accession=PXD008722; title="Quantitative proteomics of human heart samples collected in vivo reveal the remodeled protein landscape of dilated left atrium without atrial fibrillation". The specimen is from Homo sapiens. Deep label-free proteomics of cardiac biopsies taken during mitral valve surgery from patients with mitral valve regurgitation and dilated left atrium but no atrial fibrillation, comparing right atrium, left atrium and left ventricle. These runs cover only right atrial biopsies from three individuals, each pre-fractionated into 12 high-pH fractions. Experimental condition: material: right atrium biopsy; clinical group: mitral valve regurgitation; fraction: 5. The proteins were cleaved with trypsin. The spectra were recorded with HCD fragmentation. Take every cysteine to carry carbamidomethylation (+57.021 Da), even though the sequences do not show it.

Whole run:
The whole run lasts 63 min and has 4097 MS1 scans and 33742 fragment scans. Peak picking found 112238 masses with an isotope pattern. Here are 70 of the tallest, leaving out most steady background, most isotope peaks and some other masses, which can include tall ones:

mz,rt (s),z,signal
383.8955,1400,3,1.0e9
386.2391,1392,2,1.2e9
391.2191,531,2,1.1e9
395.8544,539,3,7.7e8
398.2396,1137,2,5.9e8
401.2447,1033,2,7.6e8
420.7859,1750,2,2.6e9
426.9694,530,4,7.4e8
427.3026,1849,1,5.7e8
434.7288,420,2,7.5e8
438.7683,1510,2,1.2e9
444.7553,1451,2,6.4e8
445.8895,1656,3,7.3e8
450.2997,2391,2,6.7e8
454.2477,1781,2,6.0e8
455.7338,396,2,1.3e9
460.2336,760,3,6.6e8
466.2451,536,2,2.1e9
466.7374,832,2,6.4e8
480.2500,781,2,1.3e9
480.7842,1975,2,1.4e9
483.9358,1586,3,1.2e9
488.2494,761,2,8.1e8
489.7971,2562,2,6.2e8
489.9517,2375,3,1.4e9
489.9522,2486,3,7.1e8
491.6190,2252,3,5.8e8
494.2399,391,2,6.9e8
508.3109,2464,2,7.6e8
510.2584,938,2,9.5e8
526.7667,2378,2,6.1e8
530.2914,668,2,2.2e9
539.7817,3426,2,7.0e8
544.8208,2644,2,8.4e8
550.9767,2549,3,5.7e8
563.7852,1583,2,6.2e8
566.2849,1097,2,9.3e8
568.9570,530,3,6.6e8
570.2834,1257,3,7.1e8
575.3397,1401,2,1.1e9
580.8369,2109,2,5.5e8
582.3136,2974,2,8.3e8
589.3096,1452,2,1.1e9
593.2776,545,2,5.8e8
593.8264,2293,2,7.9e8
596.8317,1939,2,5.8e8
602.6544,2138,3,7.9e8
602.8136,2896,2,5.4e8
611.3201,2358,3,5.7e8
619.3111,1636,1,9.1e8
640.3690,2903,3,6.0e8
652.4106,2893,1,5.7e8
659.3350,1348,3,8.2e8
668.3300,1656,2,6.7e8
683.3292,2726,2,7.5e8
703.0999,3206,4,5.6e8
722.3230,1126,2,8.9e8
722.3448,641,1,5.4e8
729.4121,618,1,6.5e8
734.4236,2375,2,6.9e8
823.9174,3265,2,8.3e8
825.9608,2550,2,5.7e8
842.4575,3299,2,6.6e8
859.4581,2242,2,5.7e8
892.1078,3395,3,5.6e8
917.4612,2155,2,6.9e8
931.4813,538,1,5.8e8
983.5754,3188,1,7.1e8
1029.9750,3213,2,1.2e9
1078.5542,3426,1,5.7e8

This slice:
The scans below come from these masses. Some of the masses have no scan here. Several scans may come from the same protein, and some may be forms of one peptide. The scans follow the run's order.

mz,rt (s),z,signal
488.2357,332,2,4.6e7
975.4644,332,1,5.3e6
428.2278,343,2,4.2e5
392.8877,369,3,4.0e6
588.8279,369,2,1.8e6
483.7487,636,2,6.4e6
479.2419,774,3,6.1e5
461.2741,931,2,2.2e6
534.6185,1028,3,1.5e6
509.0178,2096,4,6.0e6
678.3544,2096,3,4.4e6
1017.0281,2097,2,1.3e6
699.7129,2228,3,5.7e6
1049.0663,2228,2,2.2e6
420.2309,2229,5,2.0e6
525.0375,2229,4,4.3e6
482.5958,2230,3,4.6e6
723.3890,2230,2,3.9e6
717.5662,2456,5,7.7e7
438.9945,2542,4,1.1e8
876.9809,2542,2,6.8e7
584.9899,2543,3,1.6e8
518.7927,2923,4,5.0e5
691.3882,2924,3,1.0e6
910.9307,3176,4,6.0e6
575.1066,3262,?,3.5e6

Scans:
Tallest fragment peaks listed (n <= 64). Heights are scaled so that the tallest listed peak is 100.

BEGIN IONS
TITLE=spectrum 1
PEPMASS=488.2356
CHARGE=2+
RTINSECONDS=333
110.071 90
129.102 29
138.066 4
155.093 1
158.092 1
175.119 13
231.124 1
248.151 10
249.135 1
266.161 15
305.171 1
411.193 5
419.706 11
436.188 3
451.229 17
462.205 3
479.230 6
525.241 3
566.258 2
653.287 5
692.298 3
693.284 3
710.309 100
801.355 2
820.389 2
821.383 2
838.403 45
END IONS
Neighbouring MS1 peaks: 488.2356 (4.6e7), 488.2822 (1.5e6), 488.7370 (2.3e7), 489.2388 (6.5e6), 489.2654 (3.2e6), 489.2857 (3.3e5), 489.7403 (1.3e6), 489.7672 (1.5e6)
Peak identities: y1 +R 175.12 | y3 +FE 451.23 | y4 +D 566.26 | y5 +S 653.29 | y6 +G 710.31 | y7 +K 838.40 | y7²⁺ 419.71 | b2 +HK 266.16 | b5 +GSD 525.24 | b7 +FE 801.36 | y1-NH3 158.09 | y6-H2O 692.30 | y6-NH3 693.28 | y7-H2O 820.39 | y7-NH3 821.38 | y7-NH3²⁺ 411.19 | b2-H2O 248.15 | b2-NH3 249.14 | b3-H2O 305.17 | p-H2O²⁺ 479.23 | imm H 110.07
Call: HKGSDFER (99%)

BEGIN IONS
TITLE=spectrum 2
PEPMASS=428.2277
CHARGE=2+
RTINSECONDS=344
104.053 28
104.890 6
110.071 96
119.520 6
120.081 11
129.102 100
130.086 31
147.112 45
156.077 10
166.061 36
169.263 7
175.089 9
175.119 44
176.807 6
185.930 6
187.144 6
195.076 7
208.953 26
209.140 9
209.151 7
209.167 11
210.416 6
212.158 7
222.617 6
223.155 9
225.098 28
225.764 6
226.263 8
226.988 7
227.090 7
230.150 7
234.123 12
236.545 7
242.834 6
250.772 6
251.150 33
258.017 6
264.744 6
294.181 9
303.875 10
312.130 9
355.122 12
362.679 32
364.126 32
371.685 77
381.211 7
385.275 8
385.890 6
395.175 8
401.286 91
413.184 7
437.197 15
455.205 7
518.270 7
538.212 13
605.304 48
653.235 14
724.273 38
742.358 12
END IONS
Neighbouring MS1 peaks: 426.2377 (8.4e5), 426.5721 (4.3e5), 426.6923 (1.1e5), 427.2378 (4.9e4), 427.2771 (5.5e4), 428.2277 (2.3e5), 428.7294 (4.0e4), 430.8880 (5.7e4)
Peak identities: y1 +K 147.11 | y2 +F 294.18 | y3 +S 381.21 | y4 +H 518.27 | y5 +S 605.30 | y6 +H 742.36 | y6²⁺ 371.69 | b2 +IH 251.15 | y1-H2O 129.10 | y1-NH3 130.09 | y6-H2O²⁺ 362.68 | a2 223.16 | internal-SHS 312.13 | imm H 110.07 | imm F 120.08
Call: IHSHSFK (99%)

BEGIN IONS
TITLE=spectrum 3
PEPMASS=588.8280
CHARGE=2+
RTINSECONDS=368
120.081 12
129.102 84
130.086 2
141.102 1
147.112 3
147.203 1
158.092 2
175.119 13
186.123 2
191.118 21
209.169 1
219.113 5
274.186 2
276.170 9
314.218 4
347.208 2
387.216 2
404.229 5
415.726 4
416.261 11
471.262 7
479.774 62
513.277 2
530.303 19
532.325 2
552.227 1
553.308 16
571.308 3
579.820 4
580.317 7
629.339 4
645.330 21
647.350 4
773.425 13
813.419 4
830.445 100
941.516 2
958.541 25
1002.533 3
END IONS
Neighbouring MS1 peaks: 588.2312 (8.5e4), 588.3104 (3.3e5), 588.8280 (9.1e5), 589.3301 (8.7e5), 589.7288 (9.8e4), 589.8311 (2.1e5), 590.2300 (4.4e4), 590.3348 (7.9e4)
Peak identities: y1 +R 175.12 | y2 +V 274.19 | y4 +QQ 530.30 | y5 +D 645.33 | y6 +K 773.43 | y6²⁺ 387.22 | y7 +G 830.45 | y7²⁺ 415.73 | y8 +K 958.54 | y8²⁺ 479.77 | y9²⁺ +F 553.31 | b2 +AF 219.11 | b3 +K 347.21 | b4 +G 404.23 | b5 +K 532.33 | b6 +D 647.35 | b9 +QQV 1002.53 | y1-NH3 158.09 | y4-NH3 513.28 | y7-NH3 813.42 | y8-NH3 941.52 | y8-NH3²⁺ 471.26 | b6-H2O 629.34 | a2 191.12 | p-H2O²⁺ 579.82 | p-NH3²⁺ 580.32 | internal-KG 186.12 | internal-FK 276.17 | internal-KGK 314.22 | imm F 120.08
Call: AFKGKDQQVR (99%)

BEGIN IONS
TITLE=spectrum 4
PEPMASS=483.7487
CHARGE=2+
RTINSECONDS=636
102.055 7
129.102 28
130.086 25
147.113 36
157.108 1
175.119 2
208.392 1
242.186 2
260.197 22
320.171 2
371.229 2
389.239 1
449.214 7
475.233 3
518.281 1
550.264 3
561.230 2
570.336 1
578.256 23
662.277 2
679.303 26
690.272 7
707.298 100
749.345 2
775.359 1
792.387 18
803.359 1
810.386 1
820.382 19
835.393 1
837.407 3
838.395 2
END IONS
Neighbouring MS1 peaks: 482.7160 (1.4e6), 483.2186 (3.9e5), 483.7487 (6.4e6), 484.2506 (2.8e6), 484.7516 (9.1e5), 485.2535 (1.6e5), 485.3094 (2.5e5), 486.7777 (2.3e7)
Peak identities: y1 +K 147.11 | y2 +I 260.20 | y3 +E 389.24 | b4 578.26 | b5 +E 707.30 | b6 +I 820.38 | y1-H2O 129.10 | y1-NH3 130.09 | y2-H2O 242.19 | y3-H2O 371.23 | b4-NH3 561.23 | b5-NH3 690.27 | b6-NH3 803.36 | a1 102.06 | a4 550.26 | a5 679.30 | a6 792.39 | p-NH3²⁺ 475.23 | internal-RY 320.17 | internal-ERY 449.21
Call: EERYEIK (85%)

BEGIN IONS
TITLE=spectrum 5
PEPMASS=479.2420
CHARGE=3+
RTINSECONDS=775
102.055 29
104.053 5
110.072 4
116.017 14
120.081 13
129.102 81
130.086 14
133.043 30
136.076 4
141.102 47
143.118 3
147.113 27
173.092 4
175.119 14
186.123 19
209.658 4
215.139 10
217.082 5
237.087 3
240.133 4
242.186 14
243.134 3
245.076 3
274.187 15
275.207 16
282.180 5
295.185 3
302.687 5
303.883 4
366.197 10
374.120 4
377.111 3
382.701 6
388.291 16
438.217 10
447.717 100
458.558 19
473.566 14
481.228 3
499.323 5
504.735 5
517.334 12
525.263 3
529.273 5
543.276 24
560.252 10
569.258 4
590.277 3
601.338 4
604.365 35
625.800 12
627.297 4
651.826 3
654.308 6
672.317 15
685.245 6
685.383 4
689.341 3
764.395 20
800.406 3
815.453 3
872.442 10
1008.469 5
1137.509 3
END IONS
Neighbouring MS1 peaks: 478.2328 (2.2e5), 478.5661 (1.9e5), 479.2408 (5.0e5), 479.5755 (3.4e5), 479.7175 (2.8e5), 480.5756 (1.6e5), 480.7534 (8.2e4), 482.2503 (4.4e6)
Peak identities: y1 +K 147.11 | y5 590.28 | y9 1008.47 | y9²⁺ 504.74 | y10 +E 1137.51 | y10²⁺ 569.26 | y12²⁺ +AV 654.31 | y1-H2O 129.10 | y1-NH3 130.09 | y10-H2O²⁺ 560.25 | b3-NH3 282.18 | b3-H2O²⁺ 141.10 | p-NH3³⁺ 473.57 | imm E 102.06 | imm M 104.05
Call: KAVESLM(ox)AANEEK (45%)

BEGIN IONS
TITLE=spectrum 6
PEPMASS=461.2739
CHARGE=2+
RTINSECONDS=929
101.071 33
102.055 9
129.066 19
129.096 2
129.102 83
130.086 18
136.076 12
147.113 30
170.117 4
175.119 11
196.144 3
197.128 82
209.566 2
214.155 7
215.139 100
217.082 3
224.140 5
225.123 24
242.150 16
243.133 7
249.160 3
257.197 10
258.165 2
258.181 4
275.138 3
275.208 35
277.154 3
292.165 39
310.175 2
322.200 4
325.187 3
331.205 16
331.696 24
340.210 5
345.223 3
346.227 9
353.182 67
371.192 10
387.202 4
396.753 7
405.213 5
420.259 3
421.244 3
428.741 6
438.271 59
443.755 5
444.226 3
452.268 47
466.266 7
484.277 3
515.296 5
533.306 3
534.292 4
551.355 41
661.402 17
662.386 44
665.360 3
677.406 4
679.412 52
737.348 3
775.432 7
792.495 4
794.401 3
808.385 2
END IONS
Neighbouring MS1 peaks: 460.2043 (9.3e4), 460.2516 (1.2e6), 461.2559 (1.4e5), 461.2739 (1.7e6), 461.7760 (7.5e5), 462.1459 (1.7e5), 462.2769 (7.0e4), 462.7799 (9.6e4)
Peak identities: y1 +K 147.11 | y2 +K 275.21 | y3 +Y 438.27 | y4 +I 551.36 | y5 +Q 679.41 | y5²⁺ 340.21 | y6 +I 792.50 | y6²⁺ 396.75 | b2 +EI 243.13 | b3 +Q 371.19 | b4 +I 484.28 | b6 +YK 775.43 | y1-H2O 129.10 | y1-NH3 130.09 | y2-H2O 257.20 | y2-NH3 258.18 | y3-H2O 420.26 | y3-NH3 421.24 | y5-NH3 662.39 | y5-NH3²⁺ 331.70 | b2-H2O 225.12 | b3-H2O 353.18 | b4-H2O 466.27 | a1 102.06 | a2 215.14 | p-H2O²⁺ 452.27 | internal-IQ-CO 214.16 | internal-IQ 242.15 | internal-IY-CO 249.16 | internal-IY 277.15 | internal-YK 292.17 | internal-QIY 405.21 | internal-QIYK 533.31 | imm Q 101.07 | imm Y 136.08
Call: EIQIYKK (99%)

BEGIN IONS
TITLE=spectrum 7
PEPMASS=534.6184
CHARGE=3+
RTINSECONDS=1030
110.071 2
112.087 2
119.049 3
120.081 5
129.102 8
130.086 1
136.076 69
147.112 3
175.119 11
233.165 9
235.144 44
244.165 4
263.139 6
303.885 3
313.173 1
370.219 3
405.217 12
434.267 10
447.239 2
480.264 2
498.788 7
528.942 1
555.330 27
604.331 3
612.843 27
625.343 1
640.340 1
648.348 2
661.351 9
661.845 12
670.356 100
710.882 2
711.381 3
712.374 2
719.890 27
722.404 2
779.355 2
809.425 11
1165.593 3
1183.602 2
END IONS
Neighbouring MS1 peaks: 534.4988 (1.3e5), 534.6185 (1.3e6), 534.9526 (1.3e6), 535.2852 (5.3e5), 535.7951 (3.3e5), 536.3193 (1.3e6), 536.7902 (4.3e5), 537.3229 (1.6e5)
Peak identities: y1 +R 175.12 | y6²⁺ 370.22 | y7²⁺ +K 434.27 | y8²⁺ +E 498.79 | y9²⁺ +I 555.33 | y10²⁺ +D 612.84 | y11²⁺ +D 670.36 | y11³⁺ 447.24 | y12²⁺ +V 719.89 | y12³⁺ 480.26 | b2 +YV 263.14 | y6-NH3 722.40 | y10-NH3²⁺ 604.33 | y11-H2O²⁺ 661.35 | y11-NH3²⁺ 661.85 | y12-H2O²⁺ 710.88 | y12-NH3²⁺ 711.38 | a2 235.14 | p-NH3³⁺ 528.94 | imm H 110.07 | imm R-NH3 112.09 | imm Y 136.08
Call: YVDDIEKGHTLRR (99%)

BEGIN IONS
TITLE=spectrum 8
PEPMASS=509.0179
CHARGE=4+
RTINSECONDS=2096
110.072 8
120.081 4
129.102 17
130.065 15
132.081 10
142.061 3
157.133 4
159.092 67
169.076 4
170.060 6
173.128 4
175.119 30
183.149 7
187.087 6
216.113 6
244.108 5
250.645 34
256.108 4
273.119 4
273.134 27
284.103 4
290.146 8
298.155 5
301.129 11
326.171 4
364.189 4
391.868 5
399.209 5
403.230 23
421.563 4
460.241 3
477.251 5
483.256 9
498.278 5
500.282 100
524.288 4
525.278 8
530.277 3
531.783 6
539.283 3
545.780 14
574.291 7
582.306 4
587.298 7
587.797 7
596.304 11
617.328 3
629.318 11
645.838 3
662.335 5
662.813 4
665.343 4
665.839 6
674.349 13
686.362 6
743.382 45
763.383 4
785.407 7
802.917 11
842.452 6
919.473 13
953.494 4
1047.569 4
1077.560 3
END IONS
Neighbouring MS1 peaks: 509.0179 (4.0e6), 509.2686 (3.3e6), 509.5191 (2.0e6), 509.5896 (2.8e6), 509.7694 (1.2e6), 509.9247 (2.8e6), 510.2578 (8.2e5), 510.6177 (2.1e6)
Peak identities: y1 +R 175.12 | y2 +D 290.15 | y3 +L 403.23 | y4 +P 500.28 | y4²⁺ 250.65 | y5 +W 686.36 | y6 +G 743.38 | y7 +V 842.45 | y14²⁺ 802.92 | b2 +NW 301.13 | b8 953.49 | b8²⁺ 477.25 | b9²⁺ +H 545.78 | b9³⁺ 364.19 | b10²⁺ +T 596.30 | b11²⁺ +V 645.84 | b12²⁺ +G 674.35 | y2-NH3 273.12 | y4-NH3 483.26 | y9-H2O²⁺ 531.78 | b2-NH3 284.10 | b10-H2O²⁺ 587.30 | b12-H2O²⁺ 665.34 | b12-NH3²⁺ 665.84 | a2 273.13 | internal-GW-CO 216.11 | internal-GW 244.11 | internal-PLD 326.17 | internal-PGRVD 525.28 | internal-PGRVDH 662.34 | imm H 110.07 | imm W 159.09 | b10-H2O²⁺ M+1 587.80
Call: NWKPGRVDHTVGWPLDR (98%)

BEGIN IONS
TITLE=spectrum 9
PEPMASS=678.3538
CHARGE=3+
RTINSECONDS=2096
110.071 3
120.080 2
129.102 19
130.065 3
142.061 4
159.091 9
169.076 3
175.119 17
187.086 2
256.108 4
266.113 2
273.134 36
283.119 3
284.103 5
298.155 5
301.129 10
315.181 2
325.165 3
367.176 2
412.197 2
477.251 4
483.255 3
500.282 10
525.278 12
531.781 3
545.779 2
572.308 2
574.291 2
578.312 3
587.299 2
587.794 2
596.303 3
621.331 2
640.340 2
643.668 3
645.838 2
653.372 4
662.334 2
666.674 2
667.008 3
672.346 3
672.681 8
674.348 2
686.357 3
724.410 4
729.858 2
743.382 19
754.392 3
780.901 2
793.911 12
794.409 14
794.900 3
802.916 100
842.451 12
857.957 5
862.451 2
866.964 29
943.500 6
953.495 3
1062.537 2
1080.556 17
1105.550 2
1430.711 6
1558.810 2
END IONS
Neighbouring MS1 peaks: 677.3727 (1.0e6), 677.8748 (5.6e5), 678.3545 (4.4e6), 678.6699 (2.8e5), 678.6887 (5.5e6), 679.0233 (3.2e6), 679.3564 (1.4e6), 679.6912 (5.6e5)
The same neutral mass as scan 8, at another charge and at about the same time. Shared peaks include scan 8's b11²⁺, b12²⁺, y1, y4, y5, y6, y7 and y14²⁺.
Peak identities: y1 +R 175.12 | y4 +PLD 500.28 | y5 +W 686.36 | y6 +G 743.38 | y7 +V 842.45 | y8 +T 943.50 | y9 +H 1080.56 | y13²⁺ 754.39 | y14²⁺ +P 802.92 | y15²⁺ +K 866.96 | y15³⁺ 578.31 | y16³⁺ +W 640.34 | b2 +NW 301.13 | b8 953.50 | b8²⁺ 477.25 | b9²⁺ +H 545.78 | b10²⁺ +T 596.30 | b11²⁺ +V 645.84 | b12²⁺ +G 674.35 | y4-NH3 483.26 | y9-H2O 1062.54 | y9-H2O²⁺ 531.78 | y14-H2O²⁺ 793.91 | y14-NH3²⁺ 794.41 | y15-H2O²⁺ 857.96 | b2-H2O 283.12 | b2-NH3 284.10 | b3-NH3 412.20 | b10-H2O²⁺ 587.30 | b10-NH3²⁺ 587.79 | a2 273.13 | p-H2O³⁺ 672.35 | p-NH3³⁺ 672.68 | internal-WK 315.18 | internal-PGRVD 525.28 | internal-PGRVDH 662.33 | imm H 110.07 | imm W 159.09
Call: NWKPGRVDHTVGWPLDR (99%)

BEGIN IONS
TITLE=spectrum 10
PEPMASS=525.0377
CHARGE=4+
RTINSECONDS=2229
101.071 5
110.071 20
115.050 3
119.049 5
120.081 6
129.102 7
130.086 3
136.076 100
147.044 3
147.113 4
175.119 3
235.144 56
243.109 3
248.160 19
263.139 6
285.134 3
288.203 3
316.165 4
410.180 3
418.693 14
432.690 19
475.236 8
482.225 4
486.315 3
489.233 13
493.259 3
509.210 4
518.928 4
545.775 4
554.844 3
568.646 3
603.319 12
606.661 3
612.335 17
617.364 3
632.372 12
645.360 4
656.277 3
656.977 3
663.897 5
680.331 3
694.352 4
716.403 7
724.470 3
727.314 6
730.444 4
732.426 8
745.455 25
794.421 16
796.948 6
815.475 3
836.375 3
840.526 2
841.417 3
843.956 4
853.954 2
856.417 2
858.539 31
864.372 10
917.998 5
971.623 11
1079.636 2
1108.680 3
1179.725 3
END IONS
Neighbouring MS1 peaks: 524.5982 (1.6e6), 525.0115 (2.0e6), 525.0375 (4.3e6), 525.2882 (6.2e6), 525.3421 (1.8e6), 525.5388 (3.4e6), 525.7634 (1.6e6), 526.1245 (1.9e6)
Peak identities: y1 +K 147.11 | y2 +T 248.16 | y5 +LRD 632.37 | y6 +I 745.46 | y7 +L 858.54 | y8 +L 971.62 | y8²⁺ 486.32 | y9 +H 1108.68 | y9²⁺ 554.84 | y10 +A 1179.73 | y11²⁺ +F 663.90 | y12²⁺ +H 732.43 | y13²⁺ +E 796.95 | y16²⁺ +GGQ 918.00 | y16³⁺ 612.34 | y17³⁺ +V 645.36 | b2 +YV 263.14 | y1-H2O 129.10 | y1-NH3 130.09 | y7-H2O 840.53 | a2 235.14 | internal-GG 115.05 | internal-GGQ 243.11 | internal-HF 285.13 | imm Q 101.07 | imm H 110.07 | imm F 120.08 | imm Y 136.08
Call: YVGGQEHFAHLLILRDTK (99%)

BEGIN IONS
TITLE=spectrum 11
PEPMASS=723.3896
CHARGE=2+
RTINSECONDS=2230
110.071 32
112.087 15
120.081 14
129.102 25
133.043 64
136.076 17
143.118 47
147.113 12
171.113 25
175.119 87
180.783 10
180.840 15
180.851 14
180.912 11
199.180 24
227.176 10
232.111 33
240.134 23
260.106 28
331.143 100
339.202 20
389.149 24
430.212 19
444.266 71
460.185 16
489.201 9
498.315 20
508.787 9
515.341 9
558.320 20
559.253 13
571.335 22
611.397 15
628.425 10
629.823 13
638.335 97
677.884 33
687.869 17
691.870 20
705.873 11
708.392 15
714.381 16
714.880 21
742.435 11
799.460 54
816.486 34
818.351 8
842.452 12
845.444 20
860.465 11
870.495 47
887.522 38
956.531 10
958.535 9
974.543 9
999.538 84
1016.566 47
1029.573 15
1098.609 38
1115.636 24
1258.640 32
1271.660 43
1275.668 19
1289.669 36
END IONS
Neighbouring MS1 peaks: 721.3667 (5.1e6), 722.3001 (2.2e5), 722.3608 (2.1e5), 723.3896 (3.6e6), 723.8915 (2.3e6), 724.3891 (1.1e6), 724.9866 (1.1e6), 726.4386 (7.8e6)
Peak identities: y1 +R 175.12 | y4 +ALR 515.34 | y5 +I 628.43 | y7 +GM 816.49 | y8 +A 887.52 | y8²⁺ 444.27 | y9 +E 1016.57 | y9²⁺ 508.79 | y10 +V 1115.64 | y10²⁺ 558.32 | y11 +C 1275.67 | y11²⁺ 638.34 | y12²⁺ +V 687.87 | b2 +AV 171.11 | b3 +C 331.14 | b4 +V 430.21 | b5 +E 559.25 | b8 +AGM 818.35 | b12 1271.66 | y4-NH3 498.32 | y5-NH3 611.40 | y6-NH3 742.44 | y7-NH3 799.46 | y8-NH3 870.50 | y9-NH3 999.54 | y10-NH3 1098.61 | y11-NH3 1258.64 | y11-NH3²⁺ 629.82 | a2 143.12 | p-H2O²⁺ 714.38 | p-NH3²⁺ 714.88 | internal-VC-CO 232.11 | internal-VC 260.11 | internal-CVE 389.15 | internal-CVEA 460.19 | imm R-NH3 112.09 | imm C(cam) 133.04
Call: AVCVEAGMIALRR (99%)

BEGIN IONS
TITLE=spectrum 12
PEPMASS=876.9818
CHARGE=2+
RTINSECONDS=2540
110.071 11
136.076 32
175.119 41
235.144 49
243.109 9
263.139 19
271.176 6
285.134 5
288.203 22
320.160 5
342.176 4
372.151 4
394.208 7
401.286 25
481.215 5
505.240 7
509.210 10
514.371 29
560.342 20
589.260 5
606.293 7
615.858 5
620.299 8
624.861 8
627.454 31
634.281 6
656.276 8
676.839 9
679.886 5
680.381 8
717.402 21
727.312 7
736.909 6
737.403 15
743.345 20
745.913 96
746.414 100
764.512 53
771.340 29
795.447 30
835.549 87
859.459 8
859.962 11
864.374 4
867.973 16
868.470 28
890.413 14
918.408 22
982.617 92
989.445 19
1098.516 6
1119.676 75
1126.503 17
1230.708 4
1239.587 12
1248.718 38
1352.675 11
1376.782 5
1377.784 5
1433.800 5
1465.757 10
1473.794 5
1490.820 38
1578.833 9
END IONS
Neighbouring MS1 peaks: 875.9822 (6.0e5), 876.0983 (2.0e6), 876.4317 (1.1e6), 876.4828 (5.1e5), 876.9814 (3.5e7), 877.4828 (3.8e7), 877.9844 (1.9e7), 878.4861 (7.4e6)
Compared with scan 10, this peptide measures about 344.17 Da lighter. Shared peaks include scan 10's b2. Moved by the same mass: that scan's y5 to 288.20 (y2 here), y6 to 401.29 (y3 here), y7 to 514.37 (y4 here), y8 to 627.45 (y5 here), y9 to 764.51 (y6 here).
Peak identities: y1 +R 175.12 | y2 +L 288.20 | y3 +I 401.29 | y4 +L 514.37 | y5 +L 627.45 | y6 +H 764.51 | y7 +A 835.55 | y8 +F 982.62 | y9 +H 1119.68 | y9²⁺ 560.34 | y10 +E 1248.72 | y10²⁺ 624.86 | y11 +Q 1376.78 | y12 +G 1433.80 | y12²⁺ 717.40 | y13 +G 1490.82 | y13²⁺ 745.91 | y14²⁺ +V 795.45 | b2 +YV 263.14 | b3 +G 320.16 | b5 +GQ 505.24 | b6 +E 634.28 | b7 +H 771.34 | b8 +F 918.41 | b9 +A 989.45 | b10 +H 1126.50 | b11 +L 1239.59 | b11²⁺ 620.30 | b12 +L 1352.68 | b12²⁺ 676.84 | b13 +I 1465.76 | b14 +L 1578.83 | y2-NH3 271.18 | y10-H2O 1230.71 | y10-H2O²⁺ 615.86 | y11-H2O²⁺ 679.89 | y11-NH3²⁺ 680.38 | y13-NH3 1473.79 | y13-H2O²⁺ 736.91 | y13-NH3²⁺ 737.40 | a2 235.14 | a7 743.35 | a8 890.41 | a10 1098.52 | p-H2O²⁺ 867.97 | p-NH3²⁺ 868.47 | internal-GGQ 243.11 | internal-HF 285.13 | internal-VGGQ 342.18 | internal-GGQE 372.15 | imm H 110.07 | imm Y 136.08 | y13²⁺ M+1 746.41 | y11 M+1 1377.78
Call: YVGGQEHFAHLLILR (99%)

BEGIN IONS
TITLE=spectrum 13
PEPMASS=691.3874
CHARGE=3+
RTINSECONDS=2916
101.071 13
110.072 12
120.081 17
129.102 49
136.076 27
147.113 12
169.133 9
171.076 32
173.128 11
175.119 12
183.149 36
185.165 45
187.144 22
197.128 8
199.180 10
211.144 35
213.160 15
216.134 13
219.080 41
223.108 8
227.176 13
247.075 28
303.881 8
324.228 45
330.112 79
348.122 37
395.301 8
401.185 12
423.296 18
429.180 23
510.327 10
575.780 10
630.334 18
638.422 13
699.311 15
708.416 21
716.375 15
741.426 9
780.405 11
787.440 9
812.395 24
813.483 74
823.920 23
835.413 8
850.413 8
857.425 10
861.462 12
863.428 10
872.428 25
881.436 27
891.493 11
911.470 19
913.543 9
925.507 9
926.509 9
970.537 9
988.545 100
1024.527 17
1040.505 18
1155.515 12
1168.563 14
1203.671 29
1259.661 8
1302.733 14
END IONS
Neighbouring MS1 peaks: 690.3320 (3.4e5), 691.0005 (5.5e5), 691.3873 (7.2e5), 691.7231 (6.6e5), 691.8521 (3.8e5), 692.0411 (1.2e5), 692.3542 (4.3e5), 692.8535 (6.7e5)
Peak identities: y1 +K 147.11 | y8 891.49 | y9 +P 988.55 | y11 +SK 1203.67 | y12 +V 1302.73 | y13²⁺ +L 708.42 | y15²⁺ +PI 813.48 | y17²⁺ +TV 913.54 | b2 +DM 247.08 | b3 +T 348.12 | y1-H2O 129.10 | y9-H2O 970.54 | b3-H2O 330.11 | b4-H2O 429.18 | a2 219.08 | internal-PIL 324.23 | internal-VPIL 423.30 | internal-PILVS 510.33 | internal-PILVSK 638.42 | imm F 120.08
Call: DMTVPILVSKPPVFTGKDK (99%)

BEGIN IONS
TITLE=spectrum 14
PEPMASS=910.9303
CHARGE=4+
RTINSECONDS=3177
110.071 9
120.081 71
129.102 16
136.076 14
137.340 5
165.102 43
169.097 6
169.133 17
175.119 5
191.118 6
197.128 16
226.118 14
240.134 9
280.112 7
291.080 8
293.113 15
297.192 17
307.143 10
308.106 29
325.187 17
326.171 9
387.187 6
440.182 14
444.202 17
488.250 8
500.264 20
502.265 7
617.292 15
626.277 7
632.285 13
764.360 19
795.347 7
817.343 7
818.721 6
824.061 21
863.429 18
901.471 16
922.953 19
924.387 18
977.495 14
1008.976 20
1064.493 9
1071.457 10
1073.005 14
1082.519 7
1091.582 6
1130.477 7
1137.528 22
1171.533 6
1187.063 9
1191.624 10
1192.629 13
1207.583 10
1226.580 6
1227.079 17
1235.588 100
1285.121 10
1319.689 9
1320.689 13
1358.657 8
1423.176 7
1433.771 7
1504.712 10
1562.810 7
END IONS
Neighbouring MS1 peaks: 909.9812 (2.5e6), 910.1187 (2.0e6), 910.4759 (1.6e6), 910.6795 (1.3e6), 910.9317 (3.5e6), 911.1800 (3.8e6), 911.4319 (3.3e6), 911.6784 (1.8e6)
Peak identities: y2 +CK 307.14 | y3 +H 444.20 | y6 +NCV 817.34 | y9 +NAQ 1130.48 | y15²⁺ 922.95 | y17²⁺ +GD 1008.98 | y18²⁺ +Q 1073.01 | y19²⁺ +E 1137.53 | y20²⁺ +V 1187.06 | y21²⁺ +P 1235.59 | y21³⁺ 824.06 | y22²⁺ +V 1285.12 | y23²⁺ +F 1358.66 | y24²⁺ +E 1423.18 | y25²⁺ +Y 1504.71 | b2 +FC 308.11 | b6 632.29 | b7 +Y 795.35 | b8 +E 924.39 | b9 +F 1071.46 | y1-H2O 129.10 | y18-NH3²⁺ 1064.49 | y21-H2O²⁺ 1226.58 | y21-NH3²⁺ 1227.08 | a2 280.11 | internal-PA 169.10 | internal-VP-CO 169.13 | internal-VP 197.13 | internal-PAG 226.12 | internal-YE 293.11 | internal-PAGV 325.19 | internal-PVE 326.17 | internal-YEF 440.18 | internal-PAGVY 488.25 | internal-PAGVYE 617.29 | internal-PVEQGD 626.28 | imm H 110.07 | imm F 120.08 | imm Y 136.08
Call: FCPAGVYEFVPVEQGDGFRLQINAQNCVHCK via the M+1 peak (99%)

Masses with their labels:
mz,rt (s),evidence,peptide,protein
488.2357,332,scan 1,HKGSDFER,ETFDH
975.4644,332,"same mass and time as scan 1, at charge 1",HKGSDFER,ETFDH
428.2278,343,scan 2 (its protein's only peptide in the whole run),IHSHSFK,FNDC3A (rests on one peptide)
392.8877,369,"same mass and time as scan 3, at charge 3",AFKGKDQQVR,BCAT2
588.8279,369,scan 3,AFKGKDQQVR,BCAT2
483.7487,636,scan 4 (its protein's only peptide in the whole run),EERYEIK,WNK2 (rests on one peptide)
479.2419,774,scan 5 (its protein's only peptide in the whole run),KAVESLM(ox)AANEEK (only a guess),"PPFIBP1, if the peptide is right (rests on one peptide)"
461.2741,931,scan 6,EIQIYKK,APOB
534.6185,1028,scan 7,YVDDIEKGHTLRR,KANK2
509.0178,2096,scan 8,NWKPGRVDHTVGWPLDR,ETFDH
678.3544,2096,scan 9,NWKPGRVDHTVGWPLDR,ETFDH
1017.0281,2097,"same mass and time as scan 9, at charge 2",NWKPGRVDHTVGWPLDR,ETFDH
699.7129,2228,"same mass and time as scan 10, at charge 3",YVGGQEHFAHLLILRDTK,ORM1
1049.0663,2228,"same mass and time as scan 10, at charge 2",YVGGQEHFAHLLILRDTK,ORM1
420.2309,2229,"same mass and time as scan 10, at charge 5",YVGGQEHFAHLLILRDTK,ORM1
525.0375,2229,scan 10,YVGGQEHFAHLLILRDTK,ORM1
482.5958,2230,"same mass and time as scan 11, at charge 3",AVCVEAGMIALRR,PSMC3
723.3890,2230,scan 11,AVCVEAGMIALRR,PSMC3
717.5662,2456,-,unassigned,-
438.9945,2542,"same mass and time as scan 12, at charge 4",YVGGQEHFAHLLILR,ORM1
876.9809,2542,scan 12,YVGGQEHFAHLLILR,ORM1
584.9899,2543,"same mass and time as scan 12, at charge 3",YVGGQEHFAHLLILR,ORM1
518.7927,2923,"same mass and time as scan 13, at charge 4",DMTVPILVSKPPVFTGKDK,DBT
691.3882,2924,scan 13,DMTVPILVSKPPVFTGKDK,DBT
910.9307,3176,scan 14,FCPAGVYEFVPVEQGDGFRLQINAQNCVHCK via the M+1 peak,ETFDH
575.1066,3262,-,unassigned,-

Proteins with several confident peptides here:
- Scans 1, 8, 9 and 14: 3 peptides of Electron transfer flavoprotein-ubiquinone oxidoreductase, mitochondrial (ETFDH, Q16134). These scans cover residues 285-301, 488-495 and 560-590 of its 617 residues.
- Scans 10 and 12: 2 peptides of Alpha-1-acid glycoprotein 1 (ORM1, P02763). These scans cover residues 109-126 of its 201 residues.